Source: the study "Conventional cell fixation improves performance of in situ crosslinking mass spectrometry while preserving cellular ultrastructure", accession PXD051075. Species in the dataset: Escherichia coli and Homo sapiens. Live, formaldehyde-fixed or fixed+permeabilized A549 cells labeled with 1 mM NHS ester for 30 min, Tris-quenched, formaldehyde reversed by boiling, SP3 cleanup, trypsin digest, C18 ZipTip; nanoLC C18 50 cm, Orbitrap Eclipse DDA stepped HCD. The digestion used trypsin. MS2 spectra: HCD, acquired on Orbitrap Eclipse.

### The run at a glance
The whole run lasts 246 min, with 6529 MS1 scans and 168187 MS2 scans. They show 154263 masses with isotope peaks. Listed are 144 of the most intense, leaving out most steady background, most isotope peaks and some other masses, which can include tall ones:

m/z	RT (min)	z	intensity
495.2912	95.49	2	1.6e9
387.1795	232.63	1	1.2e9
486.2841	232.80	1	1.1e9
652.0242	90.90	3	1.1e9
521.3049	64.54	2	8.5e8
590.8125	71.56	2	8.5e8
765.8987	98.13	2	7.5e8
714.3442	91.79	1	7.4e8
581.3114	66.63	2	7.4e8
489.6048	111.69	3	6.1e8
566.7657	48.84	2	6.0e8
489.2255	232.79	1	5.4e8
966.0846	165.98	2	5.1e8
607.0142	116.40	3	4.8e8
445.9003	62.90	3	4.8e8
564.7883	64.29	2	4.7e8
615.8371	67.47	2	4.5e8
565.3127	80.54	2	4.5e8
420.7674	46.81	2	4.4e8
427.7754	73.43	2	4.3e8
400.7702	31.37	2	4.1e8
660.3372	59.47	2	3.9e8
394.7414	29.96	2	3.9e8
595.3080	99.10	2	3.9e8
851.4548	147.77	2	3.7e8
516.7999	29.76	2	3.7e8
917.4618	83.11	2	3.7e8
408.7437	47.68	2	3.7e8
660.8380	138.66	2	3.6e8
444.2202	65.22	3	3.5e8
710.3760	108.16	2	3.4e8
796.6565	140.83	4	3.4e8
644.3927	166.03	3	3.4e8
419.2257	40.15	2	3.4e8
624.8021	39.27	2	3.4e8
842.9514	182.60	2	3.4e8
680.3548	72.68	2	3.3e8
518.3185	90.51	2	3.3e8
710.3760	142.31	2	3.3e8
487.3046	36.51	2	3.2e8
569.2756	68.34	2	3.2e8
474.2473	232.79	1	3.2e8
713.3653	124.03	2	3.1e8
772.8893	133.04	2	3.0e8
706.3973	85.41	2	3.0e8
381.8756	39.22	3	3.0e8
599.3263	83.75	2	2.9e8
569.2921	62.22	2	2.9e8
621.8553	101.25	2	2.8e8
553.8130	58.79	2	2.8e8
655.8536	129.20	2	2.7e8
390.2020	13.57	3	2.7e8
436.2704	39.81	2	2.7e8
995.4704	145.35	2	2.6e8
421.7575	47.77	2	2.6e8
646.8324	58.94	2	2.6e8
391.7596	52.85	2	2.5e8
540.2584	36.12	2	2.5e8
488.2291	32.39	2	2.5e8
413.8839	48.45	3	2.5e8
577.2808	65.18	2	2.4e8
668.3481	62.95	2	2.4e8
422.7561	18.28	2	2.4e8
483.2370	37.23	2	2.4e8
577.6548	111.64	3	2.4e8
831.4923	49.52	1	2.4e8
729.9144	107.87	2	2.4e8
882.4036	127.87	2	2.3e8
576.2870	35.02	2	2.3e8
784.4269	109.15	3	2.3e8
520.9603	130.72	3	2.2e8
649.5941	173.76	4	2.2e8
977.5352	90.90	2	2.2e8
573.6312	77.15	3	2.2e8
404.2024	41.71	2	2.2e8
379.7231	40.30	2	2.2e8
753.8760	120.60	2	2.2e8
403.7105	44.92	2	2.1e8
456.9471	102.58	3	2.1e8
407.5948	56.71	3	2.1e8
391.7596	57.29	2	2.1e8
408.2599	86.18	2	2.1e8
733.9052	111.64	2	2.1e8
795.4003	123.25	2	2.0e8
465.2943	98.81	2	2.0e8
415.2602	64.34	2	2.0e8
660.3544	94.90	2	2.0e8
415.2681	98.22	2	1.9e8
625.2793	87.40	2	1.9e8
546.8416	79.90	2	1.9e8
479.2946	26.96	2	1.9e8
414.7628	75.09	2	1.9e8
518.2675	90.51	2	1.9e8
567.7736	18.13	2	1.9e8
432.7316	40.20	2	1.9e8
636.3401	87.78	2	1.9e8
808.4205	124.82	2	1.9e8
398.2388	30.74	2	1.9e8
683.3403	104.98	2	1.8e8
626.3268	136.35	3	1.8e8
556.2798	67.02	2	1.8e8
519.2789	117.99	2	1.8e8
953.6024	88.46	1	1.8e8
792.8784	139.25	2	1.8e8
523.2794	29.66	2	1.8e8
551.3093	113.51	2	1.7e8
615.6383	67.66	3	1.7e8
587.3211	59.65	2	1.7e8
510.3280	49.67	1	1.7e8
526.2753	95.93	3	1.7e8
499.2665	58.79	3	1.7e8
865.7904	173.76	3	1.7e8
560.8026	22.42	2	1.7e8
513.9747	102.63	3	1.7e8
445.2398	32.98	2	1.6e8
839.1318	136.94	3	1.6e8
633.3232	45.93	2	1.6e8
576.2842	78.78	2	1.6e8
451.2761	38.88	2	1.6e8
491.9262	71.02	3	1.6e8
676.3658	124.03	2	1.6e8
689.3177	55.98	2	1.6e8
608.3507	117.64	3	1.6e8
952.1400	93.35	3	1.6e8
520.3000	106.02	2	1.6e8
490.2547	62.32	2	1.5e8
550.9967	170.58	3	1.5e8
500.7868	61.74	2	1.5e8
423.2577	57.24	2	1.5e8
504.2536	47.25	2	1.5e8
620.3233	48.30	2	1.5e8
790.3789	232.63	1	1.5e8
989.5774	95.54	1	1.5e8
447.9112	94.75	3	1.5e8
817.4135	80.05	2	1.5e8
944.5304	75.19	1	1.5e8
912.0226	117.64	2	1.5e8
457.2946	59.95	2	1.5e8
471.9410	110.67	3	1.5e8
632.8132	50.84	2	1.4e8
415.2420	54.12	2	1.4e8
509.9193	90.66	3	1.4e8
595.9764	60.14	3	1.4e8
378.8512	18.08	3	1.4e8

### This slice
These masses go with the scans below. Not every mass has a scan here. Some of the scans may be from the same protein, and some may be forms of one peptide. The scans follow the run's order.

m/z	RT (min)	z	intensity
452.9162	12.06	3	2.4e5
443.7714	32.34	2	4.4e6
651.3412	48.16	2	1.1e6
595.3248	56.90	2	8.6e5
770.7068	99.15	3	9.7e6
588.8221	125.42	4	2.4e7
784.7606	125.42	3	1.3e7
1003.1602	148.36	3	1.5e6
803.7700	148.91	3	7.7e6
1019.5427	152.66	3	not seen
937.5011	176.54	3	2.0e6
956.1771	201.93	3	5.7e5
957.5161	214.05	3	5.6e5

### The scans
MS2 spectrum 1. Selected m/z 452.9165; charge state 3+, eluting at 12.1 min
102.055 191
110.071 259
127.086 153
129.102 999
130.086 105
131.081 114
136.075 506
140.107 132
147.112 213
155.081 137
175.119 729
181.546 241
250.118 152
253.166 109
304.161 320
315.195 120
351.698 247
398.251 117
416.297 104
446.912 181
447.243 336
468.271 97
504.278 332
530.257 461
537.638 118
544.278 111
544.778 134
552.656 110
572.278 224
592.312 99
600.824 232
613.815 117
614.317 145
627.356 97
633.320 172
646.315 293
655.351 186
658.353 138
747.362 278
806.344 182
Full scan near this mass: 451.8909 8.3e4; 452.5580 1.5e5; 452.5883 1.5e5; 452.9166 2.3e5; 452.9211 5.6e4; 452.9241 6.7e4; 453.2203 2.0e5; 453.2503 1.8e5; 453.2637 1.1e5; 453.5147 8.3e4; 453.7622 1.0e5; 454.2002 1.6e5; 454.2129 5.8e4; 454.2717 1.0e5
Possible identities:
* LRQQEIERER (99%)
Protein: Protein Red (IK, Q13123)
Matched peaks: 175.119 (y1), 304.161 (y2), 351.698 (y5²⁺), 544.278 (y8²⁺), 398.251 (b3), 655.351 (b5), 572.278 (y4-NH3), 613.815 (y9-NH3²⁺), 253.166 (b2-NH3), 127.086 (b2-NH3²⁺), 627.356 (a5), 446.912 (parent-H2O³⁺), 447.243 (parent-NH3³⁺), 102.055 (immonium E), 544.778 (y8²⁺ iso1), 614.317 (y9-NH3²⁺ iso1)

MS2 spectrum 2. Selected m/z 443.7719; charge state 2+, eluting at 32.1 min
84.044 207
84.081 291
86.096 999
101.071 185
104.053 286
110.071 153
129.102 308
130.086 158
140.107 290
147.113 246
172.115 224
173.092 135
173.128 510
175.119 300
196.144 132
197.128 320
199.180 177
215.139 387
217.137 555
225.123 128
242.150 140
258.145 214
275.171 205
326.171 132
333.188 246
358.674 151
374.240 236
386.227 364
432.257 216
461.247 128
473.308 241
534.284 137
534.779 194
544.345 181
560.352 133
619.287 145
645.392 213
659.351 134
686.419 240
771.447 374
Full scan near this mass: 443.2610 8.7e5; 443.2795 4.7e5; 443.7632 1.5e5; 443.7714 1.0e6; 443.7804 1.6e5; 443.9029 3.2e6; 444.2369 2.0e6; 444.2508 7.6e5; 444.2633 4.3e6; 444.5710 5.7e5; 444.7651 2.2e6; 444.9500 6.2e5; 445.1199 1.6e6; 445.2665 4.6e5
Possible identities:
* QLGLSGIAK (90%)
Protein: Neurotrypsin (PRSS12, P56730)
Matched peaks: 147.113 (y1), 645.392 (y7), 242.150 (b2), 129.102 (y1-H2O), 130.086 (y1-NH3), 225.123 (b2-NH3), 101.071 (a1), 258.145 (GLS internal), 84.044 (immonium Q-NH3), 84.081 (immonium K-NH3), 86.096 (immonium L/I)
Likely interfering peptide: MLQADPNKVSAR [z=3] - 175.119 (y1), 333.188 (y3), 432.257 (y4), 560.352 (y5), 771.447 (y7)

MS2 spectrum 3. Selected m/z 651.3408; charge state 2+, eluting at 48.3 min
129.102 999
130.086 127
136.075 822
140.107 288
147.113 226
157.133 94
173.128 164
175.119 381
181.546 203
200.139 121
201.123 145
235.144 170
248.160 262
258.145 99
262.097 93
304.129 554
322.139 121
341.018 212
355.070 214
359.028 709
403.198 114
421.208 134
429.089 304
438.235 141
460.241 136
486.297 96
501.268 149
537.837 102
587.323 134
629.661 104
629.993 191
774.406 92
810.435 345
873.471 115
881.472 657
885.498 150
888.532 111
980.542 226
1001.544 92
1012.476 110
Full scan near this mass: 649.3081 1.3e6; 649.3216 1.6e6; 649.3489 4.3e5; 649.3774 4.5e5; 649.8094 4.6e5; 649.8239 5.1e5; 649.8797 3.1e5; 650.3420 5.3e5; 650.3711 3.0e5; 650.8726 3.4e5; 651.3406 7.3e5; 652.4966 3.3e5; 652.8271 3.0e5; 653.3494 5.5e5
Possible identities:
* ASYVASTK[Propionyl]YQK (85%)
Protein: Catenin alpha-1 (CTNNA1, P35221) (or a close relative)
Matched peaks: 147.113 (y1), 438.235 (y3), 810.435 (y6), 881.472 (y7), 980.542 (y8), 322.139 (b3), 421.208 (b4), 129.102 (y1-H2O), 130.086 (y1-NH3), 258.145 (y2-NH3), 304.129 (b3-H2O), 403.198 (b4-H2O), 136.075 (immonium Y)

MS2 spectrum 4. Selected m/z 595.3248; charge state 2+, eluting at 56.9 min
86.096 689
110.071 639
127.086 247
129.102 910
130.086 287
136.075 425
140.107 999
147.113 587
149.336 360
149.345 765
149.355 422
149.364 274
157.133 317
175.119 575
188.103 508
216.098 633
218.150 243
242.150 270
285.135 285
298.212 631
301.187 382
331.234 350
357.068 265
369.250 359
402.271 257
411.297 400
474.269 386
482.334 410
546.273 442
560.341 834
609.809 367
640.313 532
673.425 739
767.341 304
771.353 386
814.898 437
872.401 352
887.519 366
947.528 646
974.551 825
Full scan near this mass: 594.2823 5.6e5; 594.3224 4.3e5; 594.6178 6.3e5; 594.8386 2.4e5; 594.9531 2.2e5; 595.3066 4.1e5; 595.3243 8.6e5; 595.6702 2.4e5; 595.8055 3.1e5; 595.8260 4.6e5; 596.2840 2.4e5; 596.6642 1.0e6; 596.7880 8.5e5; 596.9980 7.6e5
Possible identities:
* NTSDVISAAK[Propionyl]K (90%)
Protein: Catenin alpha-1 (CTNNA1, P35221)
Matched peaks: 147.113 (y1), 331.234 (y2), 402.271 (y3), 560.341 (y5), 673.425 (y6), 887.519 (y8), 974.551 (y9), 216.098 (b2), 129.102 (y1-H2O), 130.086 (y1-NH3), 771.353 (b8-NH3), 188.103 (a2), 86.096 (immonium L/I)

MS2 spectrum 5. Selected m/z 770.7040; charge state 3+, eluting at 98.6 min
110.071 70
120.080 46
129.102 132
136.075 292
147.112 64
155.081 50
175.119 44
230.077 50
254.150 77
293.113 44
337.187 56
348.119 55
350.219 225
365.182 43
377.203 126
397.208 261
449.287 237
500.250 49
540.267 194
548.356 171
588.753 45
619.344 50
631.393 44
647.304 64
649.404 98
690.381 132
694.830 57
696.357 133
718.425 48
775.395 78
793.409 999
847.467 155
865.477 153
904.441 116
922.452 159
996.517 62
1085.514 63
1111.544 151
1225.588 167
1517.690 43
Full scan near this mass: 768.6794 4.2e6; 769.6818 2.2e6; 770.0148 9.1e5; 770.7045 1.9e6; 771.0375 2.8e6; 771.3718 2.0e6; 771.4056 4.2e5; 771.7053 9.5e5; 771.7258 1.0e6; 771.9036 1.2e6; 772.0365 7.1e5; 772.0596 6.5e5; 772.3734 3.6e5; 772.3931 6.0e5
Possible identities:
* VIHVVTSEMDNYEPGVYTEK (99%)
Protein: Catenin alpha-1 (CTNNA1, P35221)
Matched peaks: 147.112 (y1), 377.203 (y3), 540.267 (y4), 696.357 (y6), 793.409 (y7), 397.208 (y7²⁺), 922.452 (y8), 1085.514 (y9), 350.219 (b3), 449.287 (b4), 548.356 (b5), 649.404 (b6), 865.477 (b8), 996.517 (b9), 1111.544 (b10), 1225.588 (b11), 694.830 (b12²⁺), 1517.690 (b13), 129.102 (y1-H2O), 775.395 (y7-H2O), 904.441 (y8-H2O), 631.393 (b6-H2O), 718.425 (b7-H2O), 847.467 (b8-H2O), 155.081 (PG internal), 230.077 (DN internal), 254.150 (PGV internal), 293.113 (YE internal), 348.119 (SEM internal), 647.304 (PGVYTE internal), 110.071 (immonium H), 136.075 (immonium Y)

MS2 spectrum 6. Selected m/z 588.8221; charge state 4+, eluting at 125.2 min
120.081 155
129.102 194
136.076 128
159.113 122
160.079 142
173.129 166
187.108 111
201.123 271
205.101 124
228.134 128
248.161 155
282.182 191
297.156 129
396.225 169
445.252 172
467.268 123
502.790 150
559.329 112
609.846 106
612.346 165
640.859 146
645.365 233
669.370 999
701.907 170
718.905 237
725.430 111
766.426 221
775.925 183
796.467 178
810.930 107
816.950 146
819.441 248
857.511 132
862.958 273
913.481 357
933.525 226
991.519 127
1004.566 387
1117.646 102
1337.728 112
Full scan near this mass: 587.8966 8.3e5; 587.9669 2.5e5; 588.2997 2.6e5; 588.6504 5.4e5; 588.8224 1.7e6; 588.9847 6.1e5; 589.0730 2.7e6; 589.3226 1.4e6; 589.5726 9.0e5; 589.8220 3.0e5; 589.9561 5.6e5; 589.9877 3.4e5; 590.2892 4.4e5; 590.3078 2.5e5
Possible identities:
* ISVAGVTSSNVGYLAHAIHQVTK (99%)
Protein: Aspartate aminotransferase, mitochondrial (GOT2, P00505)
Matched peaks: 248.161 (y2), 612.346 (y5), 725.430 (y6), 796.467 (y7), 933.525 (y8), 467.268 (y8²⁺), 1004.566 (y9), 502.790 (y9²⁺), 1117.646 (y10), 559.329 (y10²⁺), 640.859 (y11²⁺), 1337.728 (y12), 669.370 (y12²⁺), 718.905 (y13²⁺), 775.925 (y14²⁺), 819.441 (y15²⁺), 862.958 (y16²⁺), 913.481 (y17²⁺), 991.519 (y19²⁺), 201.123 (b2), 129.102 (y1-H2O), 810.930 (y15-NH3²⁺), 282.182 (b3-H2O), 173.129 (a2), 159.113 (SV-CO internal), 187.108 (SV internal), 228.134 (QV internal), 136.076 (immonium Y)

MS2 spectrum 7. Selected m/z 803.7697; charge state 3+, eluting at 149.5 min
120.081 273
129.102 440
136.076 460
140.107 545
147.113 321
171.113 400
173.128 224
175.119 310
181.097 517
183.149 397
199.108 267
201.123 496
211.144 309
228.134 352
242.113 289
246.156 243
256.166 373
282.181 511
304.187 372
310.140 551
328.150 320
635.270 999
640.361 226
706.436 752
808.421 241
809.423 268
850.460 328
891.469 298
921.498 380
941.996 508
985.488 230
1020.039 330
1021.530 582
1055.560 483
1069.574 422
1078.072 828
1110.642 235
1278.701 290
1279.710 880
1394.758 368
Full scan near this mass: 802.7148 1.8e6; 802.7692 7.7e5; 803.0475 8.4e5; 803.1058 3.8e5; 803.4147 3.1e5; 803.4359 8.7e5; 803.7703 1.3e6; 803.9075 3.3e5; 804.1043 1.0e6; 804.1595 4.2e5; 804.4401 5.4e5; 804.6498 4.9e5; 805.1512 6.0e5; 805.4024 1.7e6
Possible identities:
* ISVAGVTSSNVGYLAHAIH[Carbamidomethyl]QVTK (20%)
* ISVAGVTSSNVGYLAH[Carbamidomethyl]AIHQVTK (15%)
The doubt is over which residue is modified.
Protein: Aspartate aminotransferase, mitochondrial (GOT2, P00505), if the peptide is right
Matched peaks (first sequence): 147.113 (y1), 1394.758 (y12), 891.469 (y16²⁺), 941.996 (y17²⁺), 1020.039 (y19²⁺), 1055.560 (y20²⁺), 201.123 (b2), 129.102 (y1-H2O), 282.181 (b3-H2O), 173.128 (a2), 228.134 (VAG internal), 136.076 (immonium Y)

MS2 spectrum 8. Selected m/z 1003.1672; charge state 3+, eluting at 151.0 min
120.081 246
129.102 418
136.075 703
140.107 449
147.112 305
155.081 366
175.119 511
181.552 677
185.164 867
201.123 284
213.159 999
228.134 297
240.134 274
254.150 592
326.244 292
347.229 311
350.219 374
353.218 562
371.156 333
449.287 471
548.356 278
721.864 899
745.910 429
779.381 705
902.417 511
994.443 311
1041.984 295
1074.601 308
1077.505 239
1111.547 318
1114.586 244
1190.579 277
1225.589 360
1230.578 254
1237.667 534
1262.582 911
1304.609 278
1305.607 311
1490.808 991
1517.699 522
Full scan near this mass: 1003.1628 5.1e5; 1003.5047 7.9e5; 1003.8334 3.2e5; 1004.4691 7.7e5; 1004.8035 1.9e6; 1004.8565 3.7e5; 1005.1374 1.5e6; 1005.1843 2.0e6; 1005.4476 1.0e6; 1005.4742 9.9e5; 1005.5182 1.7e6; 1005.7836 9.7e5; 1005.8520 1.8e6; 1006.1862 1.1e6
Possible identities: no confident match

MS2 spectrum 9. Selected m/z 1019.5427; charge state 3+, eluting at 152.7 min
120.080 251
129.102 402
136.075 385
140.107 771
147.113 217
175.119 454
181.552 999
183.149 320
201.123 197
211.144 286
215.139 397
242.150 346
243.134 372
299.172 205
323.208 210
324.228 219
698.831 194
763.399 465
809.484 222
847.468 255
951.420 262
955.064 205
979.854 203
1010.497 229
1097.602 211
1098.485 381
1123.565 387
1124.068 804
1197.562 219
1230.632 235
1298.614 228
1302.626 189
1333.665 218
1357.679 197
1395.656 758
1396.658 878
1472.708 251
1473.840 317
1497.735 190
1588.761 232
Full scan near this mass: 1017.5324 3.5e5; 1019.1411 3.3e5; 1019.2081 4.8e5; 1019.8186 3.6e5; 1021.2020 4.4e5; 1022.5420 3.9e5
Possible identities:
* GILQK[Propionyl]NVPILYTASQAC[Carbamidomethyl]LQHPDVAAYK with an M+2 precursor (40%)
Protein: Catenin alpha-1 (CTNNA1, P35221), if the peptide is right
Matched peaks: 147.113 (y1), 763.399 (y7), 1123.565 (y20²⁺), 809.484 (b7), 129.102 (y1-H2O), 1010.497 (y9-H2O), 136.075 (immonium Y), 1124.068 (y20²⁺ iso1)

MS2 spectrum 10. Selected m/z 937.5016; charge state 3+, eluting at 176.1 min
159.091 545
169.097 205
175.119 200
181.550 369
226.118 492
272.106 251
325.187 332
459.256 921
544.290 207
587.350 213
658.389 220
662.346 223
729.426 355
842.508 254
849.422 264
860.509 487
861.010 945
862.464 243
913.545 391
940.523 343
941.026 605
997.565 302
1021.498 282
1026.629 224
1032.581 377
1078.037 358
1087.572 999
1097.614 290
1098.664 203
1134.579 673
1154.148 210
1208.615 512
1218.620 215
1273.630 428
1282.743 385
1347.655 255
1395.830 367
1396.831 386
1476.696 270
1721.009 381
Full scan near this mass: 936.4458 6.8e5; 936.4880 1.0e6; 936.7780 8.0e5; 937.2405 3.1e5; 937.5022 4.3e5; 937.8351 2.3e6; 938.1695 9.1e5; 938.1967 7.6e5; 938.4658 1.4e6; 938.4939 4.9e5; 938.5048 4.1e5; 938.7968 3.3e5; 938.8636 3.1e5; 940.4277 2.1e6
Possible identities:
* MSASQLEALC[Carbamidomethyl]PQVINAALALAAKPQSK (90%)
Protein: Catenin alpha-1 (CTNNA1, P35221)
Matched peaks: 459.256 (y4), 587.350 (y5), 658.389 (y6), 729.426 (y7), 842.508 (y8), 913.545 (y9), 1026.629 (y10), 1282.743 (y13), 1395.830 (y14), 860.509 (y17²⁺), 940.523 (y18²⁺), 1032.581 (y20²⁺), 272.106 (b3-H2O), 325.187 (PQV internal), 861.010 (y17²⁺ iso1), 941.026 (y18²⁺ iso1), 1396.831 (y14 iso1)
Likely interfering peptide: WGDSVLLVDLTHEEMPQSIVEATSR [z=3] - 175.119 (y1), 662.346 (y6), 862.464 (y8), 1087.572 (y10), 1218.620 (y11), 1347.655 (y12), 1476.696 (y13)

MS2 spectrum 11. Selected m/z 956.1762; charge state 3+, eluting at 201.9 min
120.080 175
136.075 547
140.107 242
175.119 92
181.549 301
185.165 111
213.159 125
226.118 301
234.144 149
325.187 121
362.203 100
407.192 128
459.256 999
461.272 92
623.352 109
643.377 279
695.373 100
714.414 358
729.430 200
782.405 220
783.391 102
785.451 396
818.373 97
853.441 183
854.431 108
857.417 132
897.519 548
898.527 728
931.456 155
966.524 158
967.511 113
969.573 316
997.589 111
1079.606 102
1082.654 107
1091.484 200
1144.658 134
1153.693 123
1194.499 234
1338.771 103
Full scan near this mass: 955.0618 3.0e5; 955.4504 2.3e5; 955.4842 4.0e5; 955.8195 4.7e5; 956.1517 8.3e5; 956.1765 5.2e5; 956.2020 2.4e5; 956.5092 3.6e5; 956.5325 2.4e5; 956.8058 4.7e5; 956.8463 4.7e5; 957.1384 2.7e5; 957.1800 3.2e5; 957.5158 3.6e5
Against scan 10, this peptide measures about 56.02 Da heavier. Shared peaks include that scan's y4. Moved by the same mass: that scan's y5 to 643.377, y6 to 714.414, y7 to 785.451, y8 to 898.527, y9 to 969.573.
Possible identities:
* MSASQLEALC[Carbamidomethyl]PQVINAALALAAK[Propionyl]PQSK (90%)
Protein: Catenin alpha-1 (CTNNA1, P35221)
Matched peaks: 234.144 (y2), 362.203 (y3), 459.256 (y4), 643.377 (y5), 714.414 (y6), 785.451 (y7), 898.527 (y8), 969.573 (y9), 1082.654 (y10), 1153.693 (y11), 1338.771 (y13), 818.373 (b8), 931.456 (b9), 1091.484 (b10), 185.165 (VI-CO internal), 213.159 (VI internal), 226.118 (PQ internal), 325.187 (PQV internal), 623.352 (PQVINA internal)

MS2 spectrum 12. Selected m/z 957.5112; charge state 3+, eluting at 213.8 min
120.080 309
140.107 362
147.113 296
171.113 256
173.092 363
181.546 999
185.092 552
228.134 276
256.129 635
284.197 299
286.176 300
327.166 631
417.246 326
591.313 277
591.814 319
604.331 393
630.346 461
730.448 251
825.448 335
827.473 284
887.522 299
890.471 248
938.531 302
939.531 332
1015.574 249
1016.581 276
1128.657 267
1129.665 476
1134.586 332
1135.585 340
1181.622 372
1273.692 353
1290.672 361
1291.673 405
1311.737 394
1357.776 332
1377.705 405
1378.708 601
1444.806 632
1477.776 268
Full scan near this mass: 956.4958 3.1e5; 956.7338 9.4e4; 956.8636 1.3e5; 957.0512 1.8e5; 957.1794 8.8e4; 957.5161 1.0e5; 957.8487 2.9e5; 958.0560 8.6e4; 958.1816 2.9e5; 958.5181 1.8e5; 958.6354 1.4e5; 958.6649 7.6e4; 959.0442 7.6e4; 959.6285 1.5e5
Possible identities:
* VK[Propionyl]AEVQNLGGELVVSGVDSAMSLIQAAK with an M+1 precursor (40%)
Protein: Catenin alpha-1 (CTNNA1, P35221), if the peptide is right
Matched peaks: 147.113 (y1), 417.246 (y4), 730.448 (y7), 1134.586 (y11), 1290.672 (y13), 1377.705 (y14), 284.197 (b2), 825.448 (b7), 938.531 (b8), 1181.622 (b11), 591.313 (b11²⁺), 1135.585 (y23-NH3²⁺), 228.134 (LGG internal), 286.176 (VVS internal), 591.814 (b11²⁺ iso1), 939.531 (b8 iso1), 1291.673 (y13 iso1), 1378.708 (y14 iso1)

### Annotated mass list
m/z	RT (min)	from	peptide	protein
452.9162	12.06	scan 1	LRQQEIERER	IK
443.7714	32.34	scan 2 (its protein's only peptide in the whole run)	QLGLSGIAK	PRSS12 (rests on one peptide)
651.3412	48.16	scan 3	ASYVASTK[Propionyl]YQK	CTNNA1 (or a close relative)
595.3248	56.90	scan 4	NTSDVISAAK[Propionyl]K	CTNNA1
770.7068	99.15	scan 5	VIHVVTSEMDNYEPGVYTEK	CTNNA1
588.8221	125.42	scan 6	ISVAGVTSSNVGYLAHAIHQVTK	GOT2
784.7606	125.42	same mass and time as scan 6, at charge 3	ISVAGVTSSNVGYLAHAIHQVTK	GOT2
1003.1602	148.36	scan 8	unknown	-
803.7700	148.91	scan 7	ISVAGVTSSNVGYLAHAIH[Carbamidomethyl]QVTK (only a guess)	GOT2, if the peptide is right
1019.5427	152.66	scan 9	GILQK[Propionyl]NVPILYTASQAC[Carbamidomethyl]LQHPDVAAYK with an M+2 precursor (only a guess)	CTNNA1, if the peptide is right
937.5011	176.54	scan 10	MSASQLEALC[Carbamidomethyl]PQVINAALALAAKPQSK	CTNNA1
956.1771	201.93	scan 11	MSASQLEALC[Carbamidomethyl]PQVINAALALAAK[Propionyl]PQSK	CTNNA1
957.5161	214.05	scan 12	VK[Propionyl]AEVQNLGGELVVSGVDSAMSLIQAAK with an M+1 precursor (only a guess)	CTNNA1, if the peptide is right

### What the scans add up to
- Scans 3, 4, 5, 10 and 11: 4 peptides of Catenin alpha-1 (CTNNA1, P35221). These scans cover residues 452-478, 552-571, 738-748 and 835-845 of its 906 residues. 1 of the peptides could also come from a close relative. Scans 9 and 12 may belong here too.